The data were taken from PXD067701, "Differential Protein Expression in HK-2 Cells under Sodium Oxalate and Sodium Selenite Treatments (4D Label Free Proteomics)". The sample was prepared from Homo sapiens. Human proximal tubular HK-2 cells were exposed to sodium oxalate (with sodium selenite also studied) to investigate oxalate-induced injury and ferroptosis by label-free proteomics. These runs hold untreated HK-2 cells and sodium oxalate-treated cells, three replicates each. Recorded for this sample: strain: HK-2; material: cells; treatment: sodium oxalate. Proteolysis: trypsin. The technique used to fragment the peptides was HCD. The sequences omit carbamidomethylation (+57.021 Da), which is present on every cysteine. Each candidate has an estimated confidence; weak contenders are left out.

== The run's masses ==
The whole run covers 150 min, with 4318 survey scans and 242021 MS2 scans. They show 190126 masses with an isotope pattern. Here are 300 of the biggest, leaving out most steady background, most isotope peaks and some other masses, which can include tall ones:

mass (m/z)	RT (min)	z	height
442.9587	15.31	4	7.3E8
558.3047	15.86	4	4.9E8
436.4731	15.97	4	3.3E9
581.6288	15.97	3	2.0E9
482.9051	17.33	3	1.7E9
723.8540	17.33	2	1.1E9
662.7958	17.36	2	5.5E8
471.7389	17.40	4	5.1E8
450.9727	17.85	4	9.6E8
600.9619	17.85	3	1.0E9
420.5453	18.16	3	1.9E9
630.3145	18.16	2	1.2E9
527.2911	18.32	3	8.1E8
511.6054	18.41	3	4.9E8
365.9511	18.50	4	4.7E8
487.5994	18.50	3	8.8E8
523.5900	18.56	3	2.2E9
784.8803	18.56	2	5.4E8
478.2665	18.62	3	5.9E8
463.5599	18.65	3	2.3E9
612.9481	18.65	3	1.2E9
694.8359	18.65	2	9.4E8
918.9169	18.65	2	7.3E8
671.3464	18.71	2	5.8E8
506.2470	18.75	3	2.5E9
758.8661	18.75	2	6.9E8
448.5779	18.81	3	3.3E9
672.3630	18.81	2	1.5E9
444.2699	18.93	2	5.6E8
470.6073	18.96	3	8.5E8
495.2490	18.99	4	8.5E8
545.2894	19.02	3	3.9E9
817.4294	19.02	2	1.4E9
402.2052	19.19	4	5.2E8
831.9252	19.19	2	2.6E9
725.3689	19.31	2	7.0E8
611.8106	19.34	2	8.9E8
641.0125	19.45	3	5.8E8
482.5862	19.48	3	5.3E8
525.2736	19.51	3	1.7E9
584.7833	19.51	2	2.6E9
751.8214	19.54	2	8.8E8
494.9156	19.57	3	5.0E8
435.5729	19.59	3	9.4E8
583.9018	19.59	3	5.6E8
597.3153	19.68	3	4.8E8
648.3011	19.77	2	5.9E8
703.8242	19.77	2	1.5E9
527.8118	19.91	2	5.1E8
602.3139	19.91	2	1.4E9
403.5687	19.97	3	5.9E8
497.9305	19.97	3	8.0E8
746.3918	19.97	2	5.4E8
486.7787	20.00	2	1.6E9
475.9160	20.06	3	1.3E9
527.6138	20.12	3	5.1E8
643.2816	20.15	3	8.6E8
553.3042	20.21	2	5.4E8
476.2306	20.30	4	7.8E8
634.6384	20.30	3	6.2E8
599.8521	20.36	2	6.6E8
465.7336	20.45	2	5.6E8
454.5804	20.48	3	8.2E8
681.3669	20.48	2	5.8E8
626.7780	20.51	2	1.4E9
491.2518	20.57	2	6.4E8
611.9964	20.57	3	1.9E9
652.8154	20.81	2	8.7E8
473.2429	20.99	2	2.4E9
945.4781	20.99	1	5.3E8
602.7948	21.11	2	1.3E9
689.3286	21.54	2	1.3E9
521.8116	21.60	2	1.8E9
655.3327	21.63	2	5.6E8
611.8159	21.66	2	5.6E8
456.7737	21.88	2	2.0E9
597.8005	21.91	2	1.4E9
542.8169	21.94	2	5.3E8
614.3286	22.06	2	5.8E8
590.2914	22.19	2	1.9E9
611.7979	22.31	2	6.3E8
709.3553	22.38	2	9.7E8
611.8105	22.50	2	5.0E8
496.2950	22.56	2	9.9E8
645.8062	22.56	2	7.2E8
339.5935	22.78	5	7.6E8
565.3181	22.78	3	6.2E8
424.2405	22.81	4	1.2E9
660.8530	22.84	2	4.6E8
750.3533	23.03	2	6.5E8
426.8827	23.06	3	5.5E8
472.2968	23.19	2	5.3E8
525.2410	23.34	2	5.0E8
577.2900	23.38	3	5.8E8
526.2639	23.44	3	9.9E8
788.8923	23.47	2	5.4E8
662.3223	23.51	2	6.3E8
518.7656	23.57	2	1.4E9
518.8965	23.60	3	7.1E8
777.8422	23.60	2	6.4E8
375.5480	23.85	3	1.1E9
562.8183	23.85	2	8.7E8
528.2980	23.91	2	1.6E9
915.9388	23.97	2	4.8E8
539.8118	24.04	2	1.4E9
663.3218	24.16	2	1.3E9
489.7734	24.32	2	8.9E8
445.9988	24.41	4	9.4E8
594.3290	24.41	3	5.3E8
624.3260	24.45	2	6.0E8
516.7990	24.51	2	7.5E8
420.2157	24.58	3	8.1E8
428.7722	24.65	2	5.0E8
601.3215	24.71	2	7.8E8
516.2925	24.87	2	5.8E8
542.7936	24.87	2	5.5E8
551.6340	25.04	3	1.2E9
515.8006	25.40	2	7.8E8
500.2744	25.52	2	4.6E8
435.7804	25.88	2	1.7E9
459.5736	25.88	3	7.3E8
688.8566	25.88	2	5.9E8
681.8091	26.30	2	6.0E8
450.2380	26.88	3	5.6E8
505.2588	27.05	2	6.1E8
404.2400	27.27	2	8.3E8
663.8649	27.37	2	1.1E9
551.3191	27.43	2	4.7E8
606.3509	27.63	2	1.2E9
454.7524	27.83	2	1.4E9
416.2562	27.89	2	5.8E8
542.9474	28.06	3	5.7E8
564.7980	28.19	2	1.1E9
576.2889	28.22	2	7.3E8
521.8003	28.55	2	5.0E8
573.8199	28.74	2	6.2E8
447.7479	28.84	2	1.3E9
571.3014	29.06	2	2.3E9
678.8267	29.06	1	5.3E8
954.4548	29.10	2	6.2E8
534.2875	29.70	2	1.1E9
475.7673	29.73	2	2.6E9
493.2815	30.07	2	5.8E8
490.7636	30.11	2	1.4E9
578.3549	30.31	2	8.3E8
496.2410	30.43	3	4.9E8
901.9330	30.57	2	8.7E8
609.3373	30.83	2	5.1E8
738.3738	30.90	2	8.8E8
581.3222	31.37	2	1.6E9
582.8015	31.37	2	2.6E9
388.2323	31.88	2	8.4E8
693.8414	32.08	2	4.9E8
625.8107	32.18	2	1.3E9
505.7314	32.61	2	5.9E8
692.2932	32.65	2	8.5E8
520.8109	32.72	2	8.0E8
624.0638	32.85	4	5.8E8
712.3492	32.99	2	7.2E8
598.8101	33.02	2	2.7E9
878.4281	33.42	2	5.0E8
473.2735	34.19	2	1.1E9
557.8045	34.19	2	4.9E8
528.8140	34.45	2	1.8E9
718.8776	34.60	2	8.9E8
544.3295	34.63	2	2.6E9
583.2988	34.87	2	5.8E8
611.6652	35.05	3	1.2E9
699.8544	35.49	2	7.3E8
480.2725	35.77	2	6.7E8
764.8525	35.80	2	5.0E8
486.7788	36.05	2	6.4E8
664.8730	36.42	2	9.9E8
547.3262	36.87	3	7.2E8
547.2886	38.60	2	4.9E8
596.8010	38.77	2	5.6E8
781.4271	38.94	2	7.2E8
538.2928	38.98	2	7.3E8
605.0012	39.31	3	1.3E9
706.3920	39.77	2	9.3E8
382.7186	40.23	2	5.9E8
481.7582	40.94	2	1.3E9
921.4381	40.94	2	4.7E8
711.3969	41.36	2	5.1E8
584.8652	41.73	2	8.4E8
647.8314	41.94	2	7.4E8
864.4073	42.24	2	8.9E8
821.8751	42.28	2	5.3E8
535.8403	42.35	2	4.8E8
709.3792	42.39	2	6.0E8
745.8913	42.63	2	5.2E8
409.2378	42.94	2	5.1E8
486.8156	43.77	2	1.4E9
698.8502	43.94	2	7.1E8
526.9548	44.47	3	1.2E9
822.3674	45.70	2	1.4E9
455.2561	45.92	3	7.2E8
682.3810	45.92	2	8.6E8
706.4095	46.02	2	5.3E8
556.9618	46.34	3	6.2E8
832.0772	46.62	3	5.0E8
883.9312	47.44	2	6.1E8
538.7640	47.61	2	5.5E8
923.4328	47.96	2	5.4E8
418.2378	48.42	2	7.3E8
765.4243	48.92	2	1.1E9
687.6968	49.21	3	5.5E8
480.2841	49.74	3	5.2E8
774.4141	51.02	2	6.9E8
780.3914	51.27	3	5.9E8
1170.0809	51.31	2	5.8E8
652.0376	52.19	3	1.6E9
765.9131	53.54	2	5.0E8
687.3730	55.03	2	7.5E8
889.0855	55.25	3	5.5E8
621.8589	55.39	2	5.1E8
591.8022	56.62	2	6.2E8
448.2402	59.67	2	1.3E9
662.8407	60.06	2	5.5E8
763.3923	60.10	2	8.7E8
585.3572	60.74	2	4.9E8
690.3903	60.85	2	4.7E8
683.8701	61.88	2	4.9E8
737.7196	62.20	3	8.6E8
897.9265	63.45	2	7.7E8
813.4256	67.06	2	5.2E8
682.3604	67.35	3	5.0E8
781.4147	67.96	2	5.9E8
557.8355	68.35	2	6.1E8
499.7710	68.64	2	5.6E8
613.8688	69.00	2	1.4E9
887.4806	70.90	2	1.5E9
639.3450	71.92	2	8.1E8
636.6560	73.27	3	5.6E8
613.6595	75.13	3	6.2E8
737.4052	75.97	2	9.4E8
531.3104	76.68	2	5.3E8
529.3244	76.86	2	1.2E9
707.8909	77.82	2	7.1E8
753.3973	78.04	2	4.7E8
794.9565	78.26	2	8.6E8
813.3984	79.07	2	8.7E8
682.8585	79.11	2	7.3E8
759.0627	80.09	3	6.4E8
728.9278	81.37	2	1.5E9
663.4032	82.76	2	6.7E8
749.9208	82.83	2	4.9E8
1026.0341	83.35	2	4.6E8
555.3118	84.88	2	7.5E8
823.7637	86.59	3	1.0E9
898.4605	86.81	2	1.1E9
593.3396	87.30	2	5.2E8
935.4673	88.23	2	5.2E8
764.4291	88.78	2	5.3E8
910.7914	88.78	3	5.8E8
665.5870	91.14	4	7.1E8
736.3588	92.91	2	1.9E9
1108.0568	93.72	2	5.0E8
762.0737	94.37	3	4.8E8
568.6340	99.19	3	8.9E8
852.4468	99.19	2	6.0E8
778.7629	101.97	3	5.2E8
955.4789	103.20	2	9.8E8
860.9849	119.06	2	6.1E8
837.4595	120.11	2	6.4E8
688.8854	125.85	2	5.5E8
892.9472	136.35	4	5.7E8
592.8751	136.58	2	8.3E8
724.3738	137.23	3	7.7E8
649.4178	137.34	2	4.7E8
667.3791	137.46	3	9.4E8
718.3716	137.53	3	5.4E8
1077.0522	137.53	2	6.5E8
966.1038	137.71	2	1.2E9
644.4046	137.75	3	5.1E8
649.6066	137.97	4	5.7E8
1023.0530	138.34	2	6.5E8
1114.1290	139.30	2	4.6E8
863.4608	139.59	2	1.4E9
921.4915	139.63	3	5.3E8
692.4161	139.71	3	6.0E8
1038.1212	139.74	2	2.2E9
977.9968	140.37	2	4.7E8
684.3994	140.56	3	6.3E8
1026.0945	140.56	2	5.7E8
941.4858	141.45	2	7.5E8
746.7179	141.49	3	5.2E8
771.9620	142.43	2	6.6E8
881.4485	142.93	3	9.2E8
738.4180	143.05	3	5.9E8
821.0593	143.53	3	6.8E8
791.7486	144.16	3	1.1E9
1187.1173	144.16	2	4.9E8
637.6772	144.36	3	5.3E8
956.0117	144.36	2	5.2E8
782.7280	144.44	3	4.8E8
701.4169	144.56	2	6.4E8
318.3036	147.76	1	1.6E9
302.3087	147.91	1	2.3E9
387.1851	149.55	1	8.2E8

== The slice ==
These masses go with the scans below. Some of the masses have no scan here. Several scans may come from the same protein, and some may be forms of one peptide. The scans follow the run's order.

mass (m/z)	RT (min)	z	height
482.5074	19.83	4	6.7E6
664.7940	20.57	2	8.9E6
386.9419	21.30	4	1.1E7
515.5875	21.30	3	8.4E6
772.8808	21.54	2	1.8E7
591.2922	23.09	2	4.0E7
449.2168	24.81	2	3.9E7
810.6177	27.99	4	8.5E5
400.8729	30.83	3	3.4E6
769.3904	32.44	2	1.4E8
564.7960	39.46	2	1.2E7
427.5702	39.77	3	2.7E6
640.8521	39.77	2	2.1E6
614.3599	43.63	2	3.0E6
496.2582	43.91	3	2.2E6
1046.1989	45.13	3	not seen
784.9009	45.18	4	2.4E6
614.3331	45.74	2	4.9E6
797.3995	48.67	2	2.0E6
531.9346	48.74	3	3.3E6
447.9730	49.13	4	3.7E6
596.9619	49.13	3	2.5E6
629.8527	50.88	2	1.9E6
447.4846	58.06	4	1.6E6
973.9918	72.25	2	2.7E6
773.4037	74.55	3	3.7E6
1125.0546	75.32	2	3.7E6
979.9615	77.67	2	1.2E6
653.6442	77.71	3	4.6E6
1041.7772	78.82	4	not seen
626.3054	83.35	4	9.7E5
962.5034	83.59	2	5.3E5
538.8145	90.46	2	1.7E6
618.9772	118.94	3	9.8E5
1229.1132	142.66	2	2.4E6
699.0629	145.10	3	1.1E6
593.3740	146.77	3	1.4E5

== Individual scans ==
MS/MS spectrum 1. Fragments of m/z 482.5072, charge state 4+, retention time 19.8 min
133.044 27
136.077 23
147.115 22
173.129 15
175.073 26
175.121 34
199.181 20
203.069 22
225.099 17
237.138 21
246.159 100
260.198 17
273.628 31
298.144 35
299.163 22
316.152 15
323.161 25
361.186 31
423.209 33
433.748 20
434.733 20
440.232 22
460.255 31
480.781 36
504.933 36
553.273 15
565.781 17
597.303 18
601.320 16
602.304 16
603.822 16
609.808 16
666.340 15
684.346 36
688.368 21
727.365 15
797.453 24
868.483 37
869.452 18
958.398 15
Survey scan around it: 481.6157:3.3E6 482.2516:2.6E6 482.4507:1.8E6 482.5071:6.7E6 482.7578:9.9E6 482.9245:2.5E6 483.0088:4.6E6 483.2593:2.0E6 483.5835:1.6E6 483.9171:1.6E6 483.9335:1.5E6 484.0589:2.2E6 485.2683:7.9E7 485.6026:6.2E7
Interpreted peaks: 175.073 (a2); 175.121 (y1); 203.069 (b2); 225.099 (internal-HS); 237.138 (internal-VH); 246.159 (y2); 298.144 (b3-H2O); 299.163 (y5++); 316.152 (b3); 361.186 (y3); 434.733 (y8++); 460.255 (y4); 504.933 (y14+++); 565.781 (b11++); 597.303 (y5); 601.320 (y11++); 666.340 (y6-H2O); 684.346 (y6); 688.368 (y13++); 868.483 (y8)
Rank 1: DSLVHSSPHVALSHVDAR - 0.99

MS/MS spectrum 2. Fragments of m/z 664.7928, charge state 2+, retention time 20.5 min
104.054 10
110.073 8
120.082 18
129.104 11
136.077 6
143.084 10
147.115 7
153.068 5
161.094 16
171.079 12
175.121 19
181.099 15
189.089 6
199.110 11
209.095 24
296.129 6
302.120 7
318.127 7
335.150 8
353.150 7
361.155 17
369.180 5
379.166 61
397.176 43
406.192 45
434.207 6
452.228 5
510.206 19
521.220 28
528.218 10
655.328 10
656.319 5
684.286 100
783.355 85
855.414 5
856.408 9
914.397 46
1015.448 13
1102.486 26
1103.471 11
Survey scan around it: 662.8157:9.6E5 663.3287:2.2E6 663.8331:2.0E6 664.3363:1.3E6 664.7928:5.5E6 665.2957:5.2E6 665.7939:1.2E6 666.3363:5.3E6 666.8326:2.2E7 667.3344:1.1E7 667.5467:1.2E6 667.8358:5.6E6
Interpreted peaks: 104.054 (immonium M); 136.077 (immonium Y); 161.094 (internal-ST-CO); 171.079 (internal-ST-H2O); 175.121 (y1); 189.089 (internal-ST); 199.110 (a2); 209.095 (b2-H2O); 296.129 (b3-H2O); 318.127 (y2-NH3); 335.150 (y2); 397.176 (b4-H2O); 406.192 (y3); 521.220 (y4); 528.218 (b5-H2O); 684.286 (y5); 783.355 (y6); 914.397 (y7); 1015.448 (y8); 1102.486 (y9)
Rank 1: EPSTMVYDACR - 0.99

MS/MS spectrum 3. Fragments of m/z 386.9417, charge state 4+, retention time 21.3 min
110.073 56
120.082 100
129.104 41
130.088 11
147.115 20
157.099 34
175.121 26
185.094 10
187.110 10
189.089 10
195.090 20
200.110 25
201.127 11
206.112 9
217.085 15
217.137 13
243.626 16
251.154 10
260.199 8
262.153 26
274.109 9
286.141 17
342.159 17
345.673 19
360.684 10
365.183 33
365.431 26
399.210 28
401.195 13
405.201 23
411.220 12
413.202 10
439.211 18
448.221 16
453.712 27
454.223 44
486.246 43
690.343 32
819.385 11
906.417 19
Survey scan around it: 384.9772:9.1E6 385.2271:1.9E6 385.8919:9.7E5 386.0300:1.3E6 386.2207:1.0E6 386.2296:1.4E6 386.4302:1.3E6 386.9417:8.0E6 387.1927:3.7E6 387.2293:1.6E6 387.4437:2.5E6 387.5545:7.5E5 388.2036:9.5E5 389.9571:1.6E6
Interpreted peaks: 110.073 (immonium H); 120.082 (immonium F); 157.099 (a2); 175.121 (y1); 185.094 (b2); 189.089 (internal-SE-CO); 195.090 (internal-GH); 200.110 (y3++); 201.127 (internal-LS); 217.085 (internal-SE); 243.626 (y4++); 251.154 (internal-HL); 262.153 (y2); 342.159 (internal-FGH); 345.673 (y6++); 365.183 (y13++++); 365.431 (y13++++ isotope); 399.210 (y3); 401.195 (y7-H2O++); 405.201 (y11+++); 439.211 (internal-PFGH); 453.712 (y8++); 454.223 (y12+++); 486.246 (y4); 690.343 (y6); 819.385 (y7); 906.417 (y8)
Rank 1: SPFGHLSEGFSHSR - 0.99

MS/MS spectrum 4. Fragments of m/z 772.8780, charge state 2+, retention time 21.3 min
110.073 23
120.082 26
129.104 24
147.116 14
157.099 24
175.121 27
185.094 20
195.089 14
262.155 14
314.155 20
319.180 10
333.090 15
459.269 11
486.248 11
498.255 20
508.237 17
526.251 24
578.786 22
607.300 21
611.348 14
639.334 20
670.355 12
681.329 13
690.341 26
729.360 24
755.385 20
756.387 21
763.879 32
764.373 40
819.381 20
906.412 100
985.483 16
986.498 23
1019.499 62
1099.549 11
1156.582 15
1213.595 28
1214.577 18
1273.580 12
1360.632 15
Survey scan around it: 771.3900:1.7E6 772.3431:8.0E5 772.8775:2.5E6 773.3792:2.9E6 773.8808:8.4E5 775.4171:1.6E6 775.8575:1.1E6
Same neutral mass as scan 3, in a different charge state and at about the same time. Shared peaks include that scan's b2, y1, y2, y4, y6, y7 and y8.
Interpreted peaks: 110.073 (immonium H); 120.082 (immonium F); 157.099 (a2); 175.121 (y1); 185.094 (b2); 195.089 (internal-GH); 262.155 (y2); 314.155 (b3-H2O); 486.248 (y4); 498.255 (a5); 508.237 (b5-H2O); 526.251 (b5); 578.786 (y10++); 607.300 (y11++); 639.334 (b6); 690.341 (y6); 729.360 (y13++); 763.879 (precursor-H2O++); 764.373 (precursor-NH3++); 819.381 (y7); 906.412 (y8); 1019.499 (y9); 1156.582 (y10); 1213.595 (y11)
Rank 1: SPFGHLSEGFSHSR - 0.99

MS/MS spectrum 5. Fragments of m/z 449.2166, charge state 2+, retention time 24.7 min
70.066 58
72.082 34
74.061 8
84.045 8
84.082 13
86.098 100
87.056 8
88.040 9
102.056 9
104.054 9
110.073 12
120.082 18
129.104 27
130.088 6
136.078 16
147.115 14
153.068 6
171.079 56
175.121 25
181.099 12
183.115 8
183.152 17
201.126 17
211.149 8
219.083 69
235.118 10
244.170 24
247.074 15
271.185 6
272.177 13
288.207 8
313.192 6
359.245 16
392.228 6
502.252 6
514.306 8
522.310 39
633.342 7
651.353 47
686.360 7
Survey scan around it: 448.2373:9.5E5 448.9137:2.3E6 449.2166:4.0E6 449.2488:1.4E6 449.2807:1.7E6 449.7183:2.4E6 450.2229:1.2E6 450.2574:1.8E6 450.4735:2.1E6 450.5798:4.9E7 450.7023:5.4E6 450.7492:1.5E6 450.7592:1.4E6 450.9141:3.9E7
Interpreted peaks: 84.045 (immonium E-H2O); 86.098 (immonium L/I); 88.040 (a1); 102.056 (immonium E); 104.054 (immonium M); 136.078 (immonium Y); 175.121 (y1); 219.083 (a2); 288.207 (y2); 359.245 (y3); 522.310 (y4); 633.342 (y5-H2O); 651.353 (y5)
Rank 1: DMEYALR - 0.99

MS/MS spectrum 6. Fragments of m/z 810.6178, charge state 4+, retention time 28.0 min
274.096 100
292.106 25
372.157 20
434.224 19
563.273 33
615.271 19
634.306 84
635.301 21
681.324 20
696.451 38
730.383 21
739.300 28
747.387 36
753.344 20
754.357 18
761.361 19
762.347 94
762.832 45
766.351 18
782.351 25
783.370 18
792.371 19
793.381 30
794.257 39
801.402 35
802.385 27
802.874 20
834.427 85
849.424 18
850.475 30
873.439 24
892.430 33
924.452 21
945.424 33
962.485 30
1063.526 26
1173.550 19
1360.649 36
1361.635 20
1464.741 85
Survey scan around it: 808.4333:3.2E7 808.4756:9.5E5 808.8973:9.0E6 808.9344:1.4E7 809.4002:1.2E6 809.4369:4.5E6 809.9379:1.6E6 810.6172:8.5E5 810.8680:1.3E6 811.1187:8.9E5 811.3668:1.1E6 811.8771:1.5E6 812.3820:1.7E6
Interpreted peaks: 372.157 (b4-H2O); 434.224 (y3); 563.273 (y4); 634.306 (y5); 739.300 (b14-H2O++); 747.387 (y6); 834.427 (y7); 962.485 (y8); 1063.526 (y9)
Rank 1: SSSQPSSCCSDPSKPGGNVEGATQSLAEQMR - 0.60

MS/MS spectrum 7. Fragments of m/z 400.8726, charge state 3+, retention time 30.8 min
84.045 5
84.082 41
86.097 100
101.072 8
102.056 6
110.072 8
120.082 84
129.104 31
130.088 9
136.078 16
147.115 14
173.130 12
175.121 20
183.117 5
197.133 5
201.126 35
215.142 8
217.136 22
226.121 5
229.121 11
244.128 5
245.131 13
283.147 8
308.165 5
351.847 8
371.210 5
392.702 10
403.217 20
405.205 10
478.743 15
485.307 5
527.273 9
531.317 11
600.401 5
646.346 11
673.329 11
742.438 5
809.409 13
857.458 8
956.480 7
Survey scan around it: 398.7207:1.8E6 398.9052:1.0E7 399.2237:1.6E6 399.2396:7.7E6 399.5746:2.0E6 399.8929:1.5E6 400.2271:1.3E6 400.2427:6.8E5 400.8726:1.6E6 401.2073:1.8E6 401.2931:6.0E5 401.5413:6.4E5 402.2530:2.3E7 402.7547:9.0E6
Interpreted peaks: 84.082 (immonium K-NH3); 120.082 (immonium F); 136.078 (immonium Y); 175.121 (y1); 217.136 (a2); 245.131 (b2); 351.847 (y8+++); 403.217 (y3); 405.205 (y6++); 478.743 (y7++); 527.273 (y8++); 531.317 (y4); 646.346 (y5); 809.409 (y6); 956.480 (y7)
Rank 1: FPFYDKPMR - 0.99

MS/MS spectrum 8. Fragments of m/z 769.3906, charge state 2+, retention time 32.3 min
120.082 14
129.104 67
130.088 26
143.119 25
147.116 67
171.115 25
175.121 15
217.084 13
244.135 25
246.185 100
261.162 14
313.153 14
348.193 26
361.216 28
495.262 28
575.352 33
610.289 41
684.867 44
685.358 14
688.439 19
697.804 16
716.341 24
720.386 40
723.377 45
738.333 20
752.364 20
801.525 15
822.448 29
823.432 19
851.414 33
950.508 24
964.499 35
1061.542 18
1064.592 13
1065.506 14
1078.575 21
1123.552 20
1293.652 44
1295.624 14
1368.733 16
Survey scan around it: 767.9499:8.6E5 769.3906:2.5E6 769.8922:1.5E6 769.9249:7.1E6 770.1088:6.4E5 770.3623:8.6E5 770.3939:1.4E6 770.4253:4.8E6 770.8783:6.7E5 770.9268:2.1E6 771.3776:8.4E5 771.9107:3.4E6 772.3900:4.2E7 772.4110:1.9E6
Interpreted peaks: 120.082 (immonium F); 175.121 (y1); 313.153 (b3-NH3); 738.333 (y6); 851.414 (y7); 1295.624 (y11)
Rank 1: KNSLEDLTAEDFR - 0.70

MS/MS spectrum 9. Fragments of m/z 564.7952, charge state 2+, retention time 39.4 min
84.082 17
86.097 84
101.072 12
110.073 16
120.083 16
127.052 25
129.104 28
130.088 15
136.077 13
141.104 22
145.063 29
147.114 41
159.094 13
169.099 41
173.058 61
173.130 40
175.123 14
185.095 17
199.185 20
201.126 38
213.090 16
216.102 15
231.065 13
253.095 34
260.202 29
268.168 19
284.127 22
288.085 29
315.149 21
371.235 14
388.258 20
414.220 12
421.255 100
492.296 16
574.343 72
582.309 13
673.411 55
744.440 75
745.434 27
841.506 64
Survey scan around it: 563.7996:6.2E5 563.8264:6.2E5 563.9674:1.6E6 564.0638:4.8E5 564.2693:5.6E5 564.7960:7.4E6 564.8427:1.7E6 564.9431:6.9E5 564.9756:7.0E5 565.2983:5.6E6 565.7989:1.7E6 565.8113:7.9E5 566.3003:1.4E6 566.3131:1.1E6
Interpreted peaks: 84.082 (immonium K-NH3); 86.097 (immonium L/I); 101.072 (immonium Q); 129.104 (y1-H2O); 130.088 (y1-NH3); 141.104 (internal-PA-CO); 145.063 (a2); 147.114 (y1); 159.094 (immonium W); 169.099 (internal-PA); 173.058 (b2); 185.095 (internal-DP-CO); 213.090 (internal-DP); 231.065 (internal-DD); 260.202 (y2); 268.168 (internal-PAV); 284.127 (internal-DPA); 288.085 (b3); 315.149 (internal-WQ); 371.235 (y3-NH3); 388.258 (y3); 414.220 (internal-VWQ); 421.255 (y7++); 574.343 (y4); 582.309 (internal-PAVWQ); 673.411 (y5); 744.440 (y6); 841.506 (y7)
Rank 1: GDDPAVWQLK - 0.99

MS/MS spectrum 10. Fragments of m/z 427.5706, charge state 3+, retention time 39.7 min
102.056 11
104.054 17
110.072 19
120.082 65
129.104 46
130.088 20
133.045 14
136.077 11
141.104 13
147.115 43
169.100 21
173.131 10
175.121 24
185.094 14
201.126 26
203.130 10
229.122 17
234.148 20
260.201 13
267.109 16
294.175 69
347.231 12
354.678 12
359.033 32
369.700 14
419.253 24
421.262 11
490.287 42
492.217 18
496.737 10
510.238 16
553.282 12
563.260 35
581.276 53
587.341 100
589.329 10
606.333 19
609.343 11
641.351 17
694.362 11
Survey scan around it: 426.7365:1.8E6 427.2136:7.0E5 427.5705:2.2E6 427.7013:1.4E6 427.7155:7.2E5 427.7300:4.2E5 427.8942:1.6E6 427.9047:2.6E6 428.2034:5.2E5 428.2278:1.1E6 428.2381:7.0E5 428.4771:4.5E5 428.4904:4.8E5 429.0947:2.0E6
Interpreted peaks: 102.056 (a1); 104.054 (immonium M); 110.072 (immonium H); 141.104 (internal-PA-CO); 169.100 (internal-PA); 175.121 (y1); 267.109 (b2); 294.175 (y5++); 419.253 (y3); 490.287 (y4); 510.238 (b5); 553.282 (a6); 563.260 (b6-H2O); 581.276 (b6); 587.341 (y5); 694.362 (b7)
Rank 1: EHGSVALPAIMR - 0.99

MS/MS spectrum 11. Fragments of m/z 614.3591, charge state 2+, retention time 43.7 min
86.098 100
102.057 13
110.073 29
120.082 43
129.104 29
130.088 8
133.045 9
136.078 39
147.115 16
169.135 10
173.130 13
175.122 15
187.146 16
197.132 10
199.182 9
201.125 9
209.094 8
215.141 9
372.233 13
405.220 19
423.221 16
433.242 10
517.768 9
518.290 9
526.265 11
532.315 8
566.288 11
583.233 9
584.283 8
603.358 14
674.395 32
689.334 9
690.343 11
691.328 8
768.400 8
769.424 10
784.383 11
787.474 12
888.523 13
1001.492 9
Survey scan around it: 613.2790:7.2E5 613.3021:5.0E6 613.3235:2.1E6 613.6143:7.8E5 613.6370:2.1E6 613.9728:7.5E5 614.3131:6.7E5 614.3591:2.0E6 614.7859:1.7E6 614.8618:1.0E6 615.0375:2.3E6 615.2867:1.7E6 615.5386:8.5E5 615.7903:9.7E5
Interpreted peaks: 86.098 (immonium L/I); 102.057 (a1); 129.104 (y1-H2O); 130.088 (y1-NH3); 147.115 (y1); 209.094 (b2-H2O); 423.221 (b4-H2O); 433.242 (y5); 532.315 (y6); 603.358 (y7); 674.395 (y8); 787.474 (y9); 888.523 (y10)
Rank 1: EPLTLAAVGAASK - 0.99

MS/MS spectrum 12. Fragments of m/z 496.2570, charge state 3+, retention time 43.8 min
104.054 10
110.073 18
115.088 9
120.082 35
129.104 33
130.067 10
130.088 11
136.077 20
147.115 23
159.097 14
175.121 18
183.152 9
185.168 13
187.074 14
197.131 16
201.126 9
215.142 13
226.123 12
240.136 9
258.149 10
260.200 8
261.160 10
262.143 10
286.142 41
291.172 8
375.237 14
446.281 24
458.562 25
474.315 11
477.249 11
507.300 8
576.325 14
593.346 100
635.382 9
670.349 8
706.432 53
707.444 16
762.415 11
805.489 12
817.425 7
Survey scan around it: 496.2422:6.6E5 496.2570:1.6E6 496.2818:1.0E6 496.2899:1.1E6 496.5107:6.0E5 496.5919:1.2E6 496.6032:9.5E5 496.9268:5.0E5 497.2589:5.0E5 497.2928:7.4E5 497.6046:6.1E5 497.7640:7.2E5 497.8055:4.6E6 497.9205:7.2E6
Interpreted peaks: 104.054 (immonium M); 110.073 (immonium H); 120.082 (immonium F); 129.104 (y1-H2O); 130.088 (y1-NH3); 147.115 (y1); 183.152 (a2); 291.172 (y3); 670.349 (y6); 817.425 (y7)
Rank 1: LPQAEMFEHLSGK - 0.65

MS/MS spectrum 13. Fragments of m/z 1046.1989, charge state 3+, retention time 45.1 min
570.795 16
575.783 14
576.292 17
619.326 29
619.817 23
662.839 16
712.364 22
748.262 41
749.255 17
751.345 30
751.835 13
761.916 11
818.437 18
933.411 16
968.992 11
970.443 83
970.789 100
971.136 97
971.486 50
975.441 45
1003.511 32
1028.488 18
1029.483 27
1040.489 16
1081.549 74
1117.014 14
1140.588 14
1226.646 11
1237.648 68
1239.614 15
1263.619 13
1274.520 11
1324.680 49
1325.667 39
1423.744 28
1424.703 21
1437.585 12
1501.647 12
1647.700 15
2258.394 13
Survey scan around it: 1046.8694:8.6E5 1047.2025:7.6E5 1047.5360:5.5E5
Interpreted peaks: 570.795 (y11++); 619.326 (y12++); 662.839 (y13++); 712.364 (y14++); 751.345 (b15++); 761.916 (y15++); 818.437 (y16++); 968.992 (y19++); 975.441 (b9); 1003.511 (y10); 1040.489 (precursor-NH3+++); 1081.549 (y22++); 1140.588 (y11); 1237.648 (y12); 1324.680 (y13); 1423.744 (y14); 1501.647 (b15)
Rank 1: VKPSNSSCDPGASVDIVVSPHGGLTVSAQDR - 0.90

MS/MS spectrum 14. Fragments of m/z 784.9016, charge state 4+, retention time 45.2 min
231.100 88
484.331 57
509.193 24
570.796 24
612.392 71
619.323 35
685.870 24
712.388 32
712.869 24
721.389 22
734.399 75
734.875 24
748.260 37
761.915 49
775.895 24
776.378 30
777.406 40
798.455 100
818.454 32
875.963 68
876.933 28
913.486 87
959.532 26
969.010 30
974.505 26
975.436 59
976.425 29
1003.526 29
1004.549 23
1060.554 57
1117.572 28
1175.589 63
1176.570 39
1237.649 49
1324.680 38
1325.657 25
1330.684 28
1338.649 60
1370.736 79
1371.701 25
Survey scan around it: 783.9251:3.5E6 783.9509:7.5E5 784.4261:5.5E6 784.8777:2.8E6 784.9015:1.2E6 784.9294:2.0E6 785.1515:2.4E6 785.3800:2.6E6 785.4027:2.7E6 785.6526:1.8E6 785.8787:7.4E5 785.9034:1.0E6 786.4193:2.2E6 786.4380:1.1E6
The same neutral mass as scan 13, at another charge and at about the same time. Shared peaks include scan 13's y10, y11++, y12, y12++, y13, y15++, y16++ and y19++.
Interpreted peaks: 570.796 (y11++); 619.323 (y12++); 712.388 (y14++); 721.389 (y22+++); 761.915 (y15++); 776.378 (y7); 818.454 (y16++); 875.963 (y17++); 969.010 (y19++); 975.436 (b9); 1003.526 (y10); 1004.549 (y20++); 1237.649 (y12); 1324.680 (y13)
Rank 1: VKPSNSSCDPGASVDIVVSPHGGLTVSAQDR - 0.90

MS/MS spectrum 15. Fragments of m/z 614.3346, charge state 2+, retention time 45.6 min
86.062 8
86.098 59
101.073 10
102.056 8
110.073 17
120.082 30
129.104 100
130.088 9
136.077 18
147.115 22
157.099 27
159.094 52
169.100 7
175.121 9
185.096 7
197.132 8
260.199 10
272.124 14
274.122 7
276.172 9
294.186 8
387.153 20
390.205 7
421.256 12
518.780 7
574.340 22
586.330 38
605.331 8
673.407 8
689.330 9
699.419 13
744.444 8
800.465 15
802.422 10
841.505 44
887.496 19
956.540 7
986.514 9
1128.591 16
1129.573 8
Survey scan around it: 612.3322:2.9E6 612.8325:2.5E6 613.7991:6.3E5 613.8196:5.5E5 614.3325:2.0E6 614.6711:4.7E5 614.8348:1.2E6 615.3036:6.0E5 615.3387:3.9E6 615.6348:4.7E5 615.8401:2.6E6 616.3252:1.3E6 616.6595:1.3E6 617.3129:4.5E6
Compared with scan 9, the neutral mass is about 99.08 Da heavier. The peaks in common include scan 9's y1, y2, y4, y5, y6, y7 and y7++.
Interpreted peaks: 86.098 (immonium L/I); 101.073 (immonium Q); 129.104 (a2); 130.088 (y1-NH3); 147.115 (y1); 157.099 (b2); 159.094 (immonium W); 169.100 (internal-PA); 260.199 (y2); 272.124 (b3); 387.153 (b4); 421.256 (y7++); 574.340 (y4); 605.331 (precursor-H2O++); 673.407 (y5); 744.444 (y6); 841.505 (y7); 956.540 (y8); 1128.591 (y10)
Rank 1: VGDDPAVWQLK - 0.90

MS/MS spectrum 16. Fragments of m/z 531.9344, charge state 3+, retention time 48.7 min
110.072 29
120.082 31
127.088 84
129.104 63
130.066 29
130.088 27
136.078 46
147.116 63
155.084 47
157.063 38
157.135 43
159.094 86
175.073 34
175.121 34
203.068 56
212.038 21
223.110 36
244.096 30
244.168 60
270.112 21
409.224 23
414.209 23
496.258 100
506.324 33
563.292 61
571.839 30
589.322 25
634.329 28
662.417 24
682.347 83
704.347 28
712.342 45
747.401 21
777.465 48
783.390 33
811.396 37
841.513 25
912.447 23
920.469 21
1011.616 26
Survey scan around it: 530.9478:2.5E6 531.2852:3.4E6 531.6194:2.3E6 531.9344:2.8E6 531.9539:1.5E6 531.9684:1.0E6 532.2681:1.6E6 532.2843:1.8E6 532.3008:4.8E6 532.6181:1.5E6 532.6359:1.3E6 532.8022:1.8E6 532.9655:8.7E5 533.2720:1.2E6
Interpreted peaks: 120.082 (immonium F); 159.094 (immonium W); 175.121 (y1); 203.068 (a2); 409.224 (y3); 496.258 (y4); 682.347 (y11++); 712.342 (b6); 783.390 (y6); 811.396 (b7); 912.447 (b8)
Rank 1: DDVRPEVTWSFSR - 0.99

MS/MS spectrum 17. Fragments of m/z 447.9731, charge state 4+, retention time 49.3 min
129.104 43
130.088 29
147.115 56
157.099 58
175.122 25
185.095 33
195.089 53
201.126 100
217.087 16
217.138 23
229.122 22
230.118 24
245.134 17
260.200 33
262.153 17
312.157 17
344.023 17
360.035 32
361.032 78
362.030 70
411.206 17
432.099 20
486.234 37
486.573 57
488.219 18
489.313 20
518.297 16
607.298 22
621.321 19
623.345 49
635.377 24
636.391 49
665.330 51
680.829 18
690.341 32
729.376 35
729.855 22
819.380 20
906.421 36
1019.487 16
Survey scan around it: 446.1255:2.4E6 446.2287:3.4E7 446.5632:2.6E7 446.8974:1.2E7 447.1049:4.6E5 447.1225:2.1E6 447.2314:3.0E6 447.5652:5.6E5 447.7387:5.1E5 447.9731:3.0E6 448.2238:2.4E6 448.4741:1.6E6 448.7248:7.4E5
Compared with scan 4, the neutral mass is about 244.12 Da heavier. Recurring here: scan 4's y1, y2, y6, y7, y8, y9 and y11++.
Interpreted peaks: 175.122 (y1); 217.138 (a2); 245.134 (b2); 262.153 (y2); 411.206 (b4-H2O); 486.234 (y4); 486.573 (y13+++); 607.298 (y11++); 680.829 (y12++); 690.341 (y6); 819.380 (y7); 906.421 (y8); 1019.487 (y9)
Rank 1: FPSPFGHLSEGFSHSR - 0.99

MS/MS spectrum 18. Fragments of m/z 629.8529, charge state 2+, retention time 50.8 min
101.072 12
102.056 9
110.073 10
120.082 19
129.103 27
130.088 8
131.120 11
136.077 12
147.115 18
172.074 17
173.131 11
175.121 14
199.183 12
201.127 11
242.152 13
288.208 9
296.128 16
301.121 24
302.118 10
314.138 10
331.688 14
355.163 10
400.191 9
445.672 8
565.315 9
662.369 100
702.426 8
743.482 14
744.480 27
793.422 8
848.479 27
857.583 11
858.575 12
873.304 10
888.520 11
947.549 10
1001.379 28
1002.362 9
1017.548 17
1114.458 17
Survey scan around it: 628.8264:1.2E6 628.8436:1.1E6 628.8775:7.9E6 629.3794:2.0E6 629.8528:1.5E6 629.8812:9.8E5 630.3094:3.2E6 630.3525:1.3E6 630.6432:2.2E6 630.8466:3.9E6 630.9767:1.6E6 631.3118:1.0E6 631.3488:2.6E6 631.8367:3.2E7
Interpreted peaks: 101.072 (immonium Q); 102.056 (immonium E); 129.103 (y1-H2O); 130.088 (y1-NH3); 147.115 (y1); 242.152 (b2); 702.426 (y6); 1017.548 (y8)
Rank 1: IQEWNLTNIK - 0.55

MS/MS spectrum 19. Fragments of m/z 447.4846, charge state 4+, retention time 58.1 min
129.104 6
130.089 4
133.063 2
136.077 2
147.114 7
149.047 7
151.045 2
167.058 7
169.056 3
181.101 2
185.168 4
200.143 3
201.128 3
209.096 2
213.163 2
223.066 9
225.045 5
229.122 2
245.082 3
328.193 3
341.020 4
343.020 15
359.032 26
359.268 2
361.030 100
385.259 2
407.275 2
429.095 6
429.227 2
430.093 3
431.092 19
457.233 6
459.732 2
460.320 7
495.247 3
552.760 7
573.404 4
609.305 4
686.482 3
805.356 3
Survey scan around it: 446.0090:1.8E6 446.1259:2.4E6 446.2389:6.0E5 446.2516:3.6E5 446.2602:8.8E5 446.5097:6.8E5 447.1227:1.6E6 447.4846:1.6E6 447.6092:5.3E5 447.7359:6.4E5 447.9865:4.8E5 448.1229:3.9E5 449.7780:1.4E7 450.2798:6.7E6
Interpreted peaks: 129.104 (y1-H2O); 130.089 (y1-NH3); 147.114 (y1); 185.168 (a2); 213.163 (b2); 328.193 (b3); 457.233 (b4); 459.732 (y7++); 495.247 (y8++); 552.760 (y9++); 609.305 (y10++); 805.356 (y6)
Rank 1: IVDEILDALSHCHHK - 0.90

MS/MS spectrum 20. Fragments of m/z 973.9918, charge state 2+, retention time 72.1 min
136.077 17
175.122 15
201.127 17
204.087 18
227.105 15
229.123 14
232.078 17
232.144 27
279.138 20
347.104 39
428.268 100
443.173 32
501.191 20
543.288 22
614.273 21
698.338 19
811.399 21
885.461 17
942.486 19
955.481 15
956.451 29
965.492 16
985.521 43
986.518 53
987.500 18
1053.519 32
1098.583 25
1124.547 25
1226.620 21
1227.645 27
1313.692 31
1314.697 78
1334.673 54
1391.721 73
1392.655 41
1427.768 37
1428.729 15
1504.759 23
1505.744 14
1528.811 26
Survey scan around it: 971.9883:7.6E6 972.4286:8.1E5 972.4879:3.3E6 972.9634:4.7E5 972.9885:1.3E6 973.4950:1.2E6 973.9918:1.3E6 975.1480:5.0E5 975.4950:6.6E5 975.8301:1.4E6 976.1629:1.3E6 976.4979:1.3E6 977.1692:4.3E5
Interpreted peaks: 136.077 (immonium Y); 175.122 (y1); 232.144 (y2); 443.173 (b4); 811.399 (y7); 1053.519 (y9); 1124.547 (y10); 1334.673 (y12); 1391.721 (y13); 1504.759 (y14)
Rank 1: SPEELGPLANQLTSDYGR - 0.85

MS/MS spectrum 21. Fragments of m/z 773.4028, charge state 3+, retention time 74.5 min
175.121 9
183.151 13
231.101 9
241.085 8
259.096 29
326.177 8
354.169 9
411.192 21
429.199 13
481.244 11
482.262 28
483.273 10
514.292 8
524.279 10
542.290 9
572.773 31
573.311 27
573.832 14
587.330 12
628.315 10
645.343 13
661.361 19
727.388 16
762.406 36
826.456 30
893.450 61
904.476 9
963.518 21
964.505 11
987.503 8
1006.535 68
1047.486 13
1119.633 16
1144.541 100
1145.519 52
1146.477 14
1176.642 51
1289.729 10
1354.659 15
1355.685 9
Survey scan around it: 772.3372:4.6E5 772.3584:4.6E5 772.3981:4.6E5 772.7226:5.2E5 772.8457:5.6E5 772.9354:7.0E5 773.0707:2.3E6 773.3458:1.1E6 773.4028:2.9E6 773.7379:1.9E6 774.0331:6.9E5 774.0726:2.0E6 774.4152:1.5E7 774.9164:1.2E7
Interpreted peaks: 175.121 (y1); 483.273 (internal-HFVV); 572.773 (y10++); 628.315 (y5-NH3); 645.343 (y5); 964.505 (b8); 987.503 (y17++); 1047.486 (y9); 1144.541 (y10); 1354.659 (y12)
Rank 1: [+43.0058]-TSIHFVVHPLPGTEDQLNDR - 0.25

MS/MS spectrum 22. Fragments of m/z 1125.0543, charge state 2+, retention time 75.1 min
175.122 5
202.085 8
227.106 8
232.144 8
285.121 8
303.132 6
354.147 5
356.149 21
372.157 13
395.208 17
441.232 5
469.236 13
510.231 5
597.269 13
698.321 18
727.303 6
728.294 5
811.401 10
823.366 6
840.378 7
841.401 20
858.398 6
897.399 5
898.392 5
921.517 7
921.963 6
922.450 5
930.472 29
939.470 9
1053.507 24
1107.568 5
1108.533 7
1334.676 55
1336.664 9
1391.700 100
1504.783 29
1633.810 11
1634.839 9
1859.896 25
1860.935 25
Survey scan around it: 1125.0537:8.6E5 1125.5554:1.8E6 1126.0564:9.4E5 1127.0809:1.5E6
Relative to scan 20, this peptide measures about 302.12 Da heavier. Recurring here: that scan's y1, y2, y7, y9, y12, y13 and y14.
Interpreted peaks: 175.122 (y1); 202.085 (b2); 227.106 (internal-PE); 232.144 (y2); 285.121 (b3-H2O); 303.132 (b3); 356.149 (internal-PEE); 372.157 (b4-H2O); 395.208 (y3); 469.236 (internal-PEEL); 510.231 (y4); 597.269 (y5); 698.321 (y6); 727.303 (b7-H2O); 728.294 (b7-NH3); 811.401 (y7); 840.378 (b8-H2O); 858.398 (b8); 897.399 (b9-H2O); 898.392 (b9-NH3); 921.963 (y17-NH3++); 922.450 (y8-NH3); 930.472 (y17++); 939.470 (y8); 1053.507 (y9); 1108.533 (b11-NH3); 1334.676 (y12); 1391.700 (y13); 1504.783 (y14); 1633.810 (y15); 1634.839 (b16-H2O); 1859.896 (y17)
Rank 1: SNTSPEELGPLANQLTSDYGR - 0.99

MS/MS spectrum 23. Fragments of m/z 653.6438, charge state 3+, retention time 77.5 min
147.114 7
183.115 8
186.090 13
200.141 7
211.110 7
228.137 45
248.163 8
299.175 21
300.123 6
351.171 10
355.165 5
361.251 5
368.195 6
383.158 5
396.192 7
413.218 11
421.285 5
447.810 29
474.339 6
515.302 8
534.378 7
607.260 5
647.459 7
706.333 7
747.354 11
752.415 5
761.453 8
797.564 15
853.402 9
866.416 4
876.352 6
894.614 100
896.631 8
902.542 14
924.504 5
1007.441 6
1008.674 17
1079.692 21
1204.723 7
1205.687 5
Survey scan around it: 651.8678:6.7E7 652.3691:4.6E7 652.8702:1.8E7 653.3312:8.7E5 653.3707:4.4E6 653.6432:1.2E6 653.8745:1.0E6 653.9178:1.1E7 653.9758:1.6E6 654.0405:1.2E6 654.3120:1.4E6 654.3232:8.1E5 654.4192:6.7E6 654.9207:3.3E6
Interpreted peaks: 147.114 (y1); 248.163 (y2); 607.260 (y5); 706.333 (y6); 747.354 (b6); 853.402 (y7); 1007.441 (b8)
Rank 1: KFMQDPMEVFVDDETK - 0.90

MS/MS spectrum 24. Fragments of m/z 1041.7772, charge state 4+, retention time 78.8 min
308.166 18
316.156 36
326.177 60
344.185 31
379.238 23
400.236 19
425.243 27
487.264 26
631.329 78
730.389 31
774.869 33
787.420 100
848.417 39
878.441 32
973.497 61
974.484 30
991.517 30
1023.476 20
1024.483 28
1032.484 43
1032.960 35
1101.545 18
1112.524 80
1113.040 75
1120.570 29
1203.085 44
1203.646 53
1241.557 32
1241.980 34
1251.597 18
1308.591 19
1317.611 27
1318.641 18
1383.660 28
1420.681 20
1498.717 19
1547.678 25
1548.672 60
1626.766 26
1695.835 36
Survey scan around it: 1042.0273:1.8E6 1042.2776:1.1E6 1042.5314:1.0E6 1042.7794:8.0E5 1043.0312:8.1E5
Interpreted peaks: 316.156 (y6++); 326.177 (b3-H2O); 344.185 (b3); 400.236 (y3); 425.243 (b4-H2O); 487.264 (y4); 631.329 (y6); 730.389 (y7); 787.420 (y8); 973.497 (y9); 1101.545 (y10); 1112.524 (y20++); 1695.835 (y31-H2O++)
Rank 1: ELTVDPTAAGDVRPIMHHPPNQIDDLETQWGVGSSPQR - 0.60

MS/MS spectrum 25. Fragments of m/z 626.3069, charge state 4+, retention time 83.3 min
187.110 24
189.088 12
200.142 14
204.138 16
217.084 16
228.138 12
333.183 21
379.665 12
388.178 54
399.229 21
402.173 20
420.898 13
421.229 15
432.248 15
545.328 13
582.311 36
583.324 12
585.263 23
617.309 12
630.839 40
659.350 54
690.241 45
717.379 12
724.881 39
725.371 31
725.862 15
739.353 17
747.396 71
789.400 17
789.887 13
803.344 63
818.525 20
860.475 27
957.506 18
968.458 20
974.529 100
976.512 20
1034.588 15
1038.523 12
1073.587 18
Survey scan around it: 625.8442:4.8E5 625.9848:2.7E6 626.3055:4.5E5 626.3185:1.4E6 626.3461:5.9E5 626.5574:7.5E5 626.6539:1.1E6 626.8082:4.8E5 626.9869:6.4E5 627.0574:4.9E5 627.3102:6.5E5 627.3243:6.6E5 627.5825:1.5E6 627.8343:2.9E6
Interpreted peaks: 420.898 (y11+++); 421.229 (y11+++ isotope); 582.311 (y10++); 585.263 (b5); 630.839 (y11++); 659.350 (y12++); 724.881 (y13++); 789.400 (y14++)
Rank 1: GHFGWPGWEMGPPGNWSPRPPR - 0.60

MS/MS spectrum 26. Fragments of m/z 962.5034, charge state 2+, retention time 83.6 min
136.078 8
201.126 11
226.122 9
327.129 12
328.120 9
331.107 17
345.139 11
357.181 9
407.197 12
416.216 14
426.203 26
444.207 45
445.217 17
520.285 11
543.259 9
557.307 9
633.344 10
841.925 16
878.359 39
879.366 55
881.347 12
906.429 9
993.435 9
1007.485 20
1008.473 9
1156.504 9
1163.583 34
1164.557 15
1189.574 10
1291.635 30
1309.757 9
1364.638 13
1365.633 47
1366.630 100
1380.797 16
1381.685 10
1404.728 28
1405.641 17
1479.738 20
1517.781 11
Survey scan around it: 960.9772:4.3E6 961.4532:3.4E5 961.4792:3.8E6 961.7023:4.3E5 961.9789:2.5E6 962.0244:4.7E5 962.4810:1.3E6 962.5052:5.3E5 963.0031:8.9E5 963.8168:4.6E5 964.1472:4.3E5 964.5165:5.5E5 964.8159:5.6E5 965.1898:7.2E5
Interpreted peaks: 136.078 (immonium Y); 226.122 (b2-H2O); 407.197 (b3); 445.217 (y8-NH3++); 520.285 (b4); 906.429 (y8); 1007.485 (y9); 1163.583 (y11); 1291.635 (y12); 1404.728 (y13); 1517.781 (y14)
Rank 1: DKYILQGVTSWGLGCAR - 0.85

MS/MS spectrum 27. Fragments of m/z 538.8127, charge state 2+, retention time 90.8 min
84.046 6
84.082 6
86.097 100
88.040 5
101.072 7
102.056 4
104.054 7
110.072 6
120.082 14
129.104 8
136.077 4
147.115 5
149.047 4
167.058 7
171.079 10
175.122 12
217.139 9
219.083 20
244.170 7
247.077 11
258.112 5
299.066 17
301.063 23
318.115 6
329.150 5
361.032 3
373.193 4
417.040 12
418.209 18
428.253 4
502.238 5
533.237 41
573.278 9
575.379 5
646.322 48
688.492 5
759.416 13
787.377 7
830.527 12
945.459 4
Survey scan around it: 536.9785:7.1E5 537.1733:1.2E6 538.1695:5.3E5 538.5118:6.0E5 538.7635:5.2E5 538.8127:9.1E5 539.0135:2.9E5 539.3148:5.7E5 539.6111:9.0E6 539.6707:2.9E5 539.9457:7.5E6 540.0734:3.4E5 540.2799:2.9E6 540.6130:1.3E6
Interpreted peaks: 84.082 (immonium K-NH3); 86.097 (immonium L/I); 88.040 (a1); 104.054 (immonium M); 129.104 (y1-H2O); 147.115 (y1); 219.083 (a2); 247.077 (b2); 318.115 (b3); 502.238 (b5); 575.379 (y5)
Rank 1: DMAALLTTIK - 0.40

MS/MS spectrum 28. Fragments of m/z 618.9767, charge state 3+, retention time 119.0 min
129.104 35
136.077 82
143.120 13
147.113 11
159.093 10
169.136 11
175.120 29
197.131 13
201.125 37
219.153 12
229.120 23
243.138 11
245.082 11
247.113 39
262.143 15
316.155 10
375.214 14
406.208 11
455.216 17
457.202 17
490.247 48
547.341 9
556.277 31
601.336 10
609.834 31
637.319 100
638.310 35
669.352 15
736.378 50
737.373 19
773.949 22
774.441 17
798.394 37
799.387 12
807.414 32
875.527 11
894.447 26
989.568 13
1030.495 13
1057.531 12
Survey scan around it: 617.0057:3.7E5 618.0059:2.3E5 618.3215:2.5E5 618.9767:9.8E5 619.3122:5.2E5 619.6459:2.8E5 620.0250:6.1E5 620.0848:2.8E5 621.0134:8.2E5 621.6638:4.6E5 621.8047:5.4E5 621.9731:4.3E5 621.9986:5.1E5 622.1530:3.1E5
Interpreted peaks: 136.077 (immonium Y); 159.093 (immonium W); 175.120 (y1); 201.125 (internal-EV-CO); 229.120 (internal-EV); 243.138 (internal-IE); 455.216 (internal-PEEV); 457.202 (b4); 490.247 (y3); 637.319 (y4); 669.352 (b6); 736.378 (y5); 798.394 (b7); 807.414 (y6); 894.447 (y7); 1030.495 (b9-H2O); 1057.531 (y8)
Rank 1: TPEEVIEYSAVFWER - 0.99

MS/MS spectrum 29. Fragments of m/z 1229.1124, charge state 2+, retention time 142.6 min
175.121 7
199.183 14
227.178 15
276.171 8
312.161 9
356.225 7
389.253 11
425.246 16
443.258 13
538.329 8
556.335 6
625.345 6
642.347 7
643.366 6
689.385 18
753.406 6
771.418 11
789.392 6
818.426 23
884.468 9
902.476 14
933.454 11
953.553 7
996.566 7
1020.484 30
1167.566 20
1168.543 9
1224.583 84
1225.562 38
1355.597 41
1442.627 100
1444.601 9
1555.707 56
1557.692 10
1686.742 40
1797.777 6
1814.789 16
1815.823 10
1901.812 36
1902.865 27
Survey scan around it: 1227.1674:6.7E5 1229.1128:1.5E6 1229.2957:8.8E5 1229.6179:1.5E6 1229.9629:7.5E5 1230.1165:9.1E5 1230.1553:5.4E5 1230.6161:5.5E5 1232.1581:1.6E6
Interpreted peaks: 175.121 (y1); 199.183 (a2); 227.178 (b2); 276.171 (y2); 356.225 (b3); 389.253 (y3); 425.246 (b4-H2O); 443.258 (b4); 538.329 (b5-H2O); 556.335 (b5); 625.345 (b6-H2O); 643.366 (b6); 689.385 (y6); 753.406 (b7-H2O); 771.418 (b7); 818.426 (y7); 884.468 (b8-H2O); 902.476 (b8); 933.454 (y8); 1020.484 (y9); 1167.566 (y10); 1224.583 (y11); 1355.597 (y12); 1442.627 (y13); 1555.707 (y14); 1686.742 (y15); 1797.777 (y16-NH3); 1814.789 (y16)
Rank 1: LIESLSQMLSMGFSDEGGWLTR - 0.99

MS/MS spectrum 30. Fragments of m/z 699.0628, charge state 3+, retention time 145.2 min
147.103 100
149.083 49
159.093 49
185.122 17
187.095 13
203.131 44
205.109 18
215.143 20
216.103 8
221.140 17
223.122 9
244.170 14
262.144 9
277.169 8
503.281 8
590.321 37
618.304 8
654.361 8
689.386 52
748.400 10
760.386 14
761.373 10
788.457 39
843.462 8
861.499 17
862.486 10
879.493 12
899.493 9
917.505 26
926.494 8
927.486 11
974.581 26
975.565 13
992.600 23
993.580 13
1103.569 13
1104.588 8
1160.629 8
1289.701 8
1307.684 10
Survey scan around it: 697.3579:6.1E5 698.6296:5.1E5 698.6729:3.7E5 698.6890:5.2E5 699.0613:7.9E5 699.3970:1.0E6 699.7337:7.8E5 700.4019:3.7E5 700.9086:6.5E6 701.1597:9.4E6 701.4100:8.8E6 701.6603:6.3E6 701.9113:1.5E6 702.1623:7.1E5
Interpreted peaks: 159.093 (immonium W); 215.143 (a2); 262.144 (y2); 503.281 (y4); 590.321 (y5); 654.361 (b11++); 689.386 (y6); 748.400 (b7-H2O); 788.457 (y7); 861.499 (b8-H2O); 879.493 (b8); 899.493 (y8-H2O); 917.505 (y8); 974.581 (b9-H2O); 992.600 (b9); 1103.569 (y9); 1160.629 (b10-H2O); 1289.701 (b11-H2O); 1307.684 (b11)
Rank 1: ELSVLHSLLWEVVSQLDK - 0.90

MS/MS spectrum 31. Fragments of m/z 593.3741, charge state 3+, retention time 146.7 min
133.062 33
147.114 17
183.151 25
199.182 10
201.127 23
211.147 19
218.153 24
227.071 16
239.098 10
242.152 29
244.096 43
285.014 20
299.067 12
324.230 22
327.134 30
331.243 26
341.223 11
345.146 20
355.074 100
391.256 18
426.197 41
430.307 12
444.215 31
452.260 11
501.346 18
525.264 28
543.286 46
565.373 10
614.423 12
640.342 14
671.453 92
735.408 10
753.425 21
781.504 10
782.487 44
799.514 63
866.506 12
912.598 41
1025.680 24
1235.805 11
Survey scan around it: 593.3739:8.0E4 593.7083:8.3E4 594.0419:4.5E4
Interpreted peaks: 147.114 (y1); 183.151 (internal-PI-CO); 201.127 (y2-NH3); 211.147 (internal-PI); 218.153 (y2); 227.071 (b2-NH3); 242.152 (internal-LQ); 244.096 (b2); 324.230 (internal-PIL); 327.134 (b3-H2O); 331.243 (y3); 341.223 (internal-GLAV); 345.146 (b3); 426.197 (b4-H2O); 430.307 (y4); 444.215 (b4); 501.346 (y5); 543.286 (b5); 614.423 (y6); 640.342 (b6); 671.453 (y7); 735.408 (b7-H2O); 753.425 (b7); 782.487 (y8-NH3); 799.514 (y8); 866.506 (b8); 912.598 (y9); 1025.680 (y10)
Rank 1: DQTVVPILLQGLAVLAK - 0.99

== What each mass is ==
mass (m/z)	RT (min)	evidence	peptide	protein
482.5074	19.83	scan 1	DSLVHSSPHVALSHVDAR	PTGFRN
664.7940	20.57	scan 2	EPSTMVYDACR	TLN1
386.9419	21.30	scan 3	SPFGHLSEGFSHSR	SQSTM1
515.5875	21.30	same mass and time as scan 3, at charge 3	SPFGHLSEGFSHSR	SQSTM1
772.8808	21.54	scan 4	SPFGHLSEGFSHSR	SQSTM1
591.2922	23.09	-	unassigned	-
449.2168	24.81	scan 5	DMEYALR	SRSF9
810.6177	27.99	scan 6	SSSQPSSCCSDPSKPGGNVEGATQSLAEQMR (uncertain)	SQSTM1, if the peptide is right
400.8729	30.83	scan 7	FPFYDKPMR	SNRPA
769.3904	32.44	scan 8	KNSLEDLTAEDFR (uncertain)	UBR5, if the peptide is right
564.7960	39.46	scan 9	GDDPAVWQLK	TLN1
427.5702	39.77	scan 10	EHGSVALPAIMR	TLN1
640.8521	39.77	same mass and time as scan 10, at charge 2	EHGSVALPAIMR	TLN1
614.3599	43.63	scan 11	EPLTLAAVGAASK	TLN1
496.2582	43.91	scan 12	LPQAEMFEHLSGK (uncertain)	MACF1, if the peptide is right
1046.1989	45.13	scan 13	VKPSNSSCDPGASVDIVVSPHGGLTVSAQDR	MOSPD2
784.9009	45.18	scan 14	VKPSNSSCDPGASVDIVVSPHGGLTVSAQDR	MOSPD2
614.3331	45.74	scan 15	VGDDPAVWQLK	TLN1
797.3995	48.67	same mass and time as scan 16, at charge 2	DDVRPEVTWSFSR	PTGFRN
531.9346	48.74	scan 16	DDVRPEVTWSFSR	PTGFRN
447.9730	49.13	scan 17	FPSPFGHLSEGFSHSR	SQSTM1
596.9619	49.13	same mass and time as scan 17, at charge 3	FPSPFGHLSEGFSHSR	SQSTM1
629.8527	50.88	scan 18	IQEWNLTNIK (uncertain)	TLN1, if the peptide is right
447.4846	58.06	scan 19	IVDEILDALSHCHHK	CARMIL1
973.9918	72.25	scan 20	SPEELGPLANQLTSDYGR	TLN1
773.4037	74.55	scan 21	[+43.0058]-TSIHFVVHPLPGTEDQLNDR (only a guess)	UBR5, if the peptide is right
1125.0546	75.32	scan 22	SNTSPEELGPLANQLTSDYGR	TLN1
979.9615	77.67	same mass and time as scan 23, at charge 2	KFMQDPMEVFVDDETK	DDX39A
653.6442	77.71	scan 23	KFMQDPMEVFVDDETK	DDX39A
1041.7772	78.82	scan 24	ELTVDPTAAGDVRPIMHHPPNQIDDLETQWGVGSSPQR (uncertain)	KIF2A, if the peptide is right
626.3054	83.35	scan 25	GHFGWPGWEMGPPGNWSPRPPR (uncertain)	SQSTM1, if the peptide is right
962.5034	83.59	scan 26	DKYILQGVTSWGLGCAR	-
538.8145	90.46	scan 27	DMAALLTTIK (only a guess)	MACF1, if the peptide is right
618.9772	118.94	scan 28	TPEEVIEYSAVFWER	SMARCA5
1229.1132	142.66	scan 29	LIESLSQMLSMGFSDEGGWLTR	SQSTM1
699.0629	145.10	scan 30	ELSVLHSLLWEVVSQLDK	RASAL2
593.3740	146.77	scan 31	DQTVVPILLQGLAVLAK	DPY30

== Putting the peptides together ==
- Scans 1 and 16: 2 peptides of Prostaglandin F2 receptor negative regulator (PTGFRN, Q9P2B2). These scans cover residues 307-319 and 337-354 of its 879 residues.
- Scans 2, 9, 10, 11, 15, 20 and 22: 7 peptides of Talin-1 (TLN1, Q9Y490). These scans cover residues 20-30, 443-454, 1739-1751, 1875-1895 and 2105-2115 of its 2541 residues. Scan 18 may belong here too.
- Scans 3, 4, 17 and 29: 3 peptides of Sequestosome-1 (SQSTM1, Q13501). These scans cover residues 168-183 and 394-415 of its 440 residues. Scans 6 and 25 may belong here too.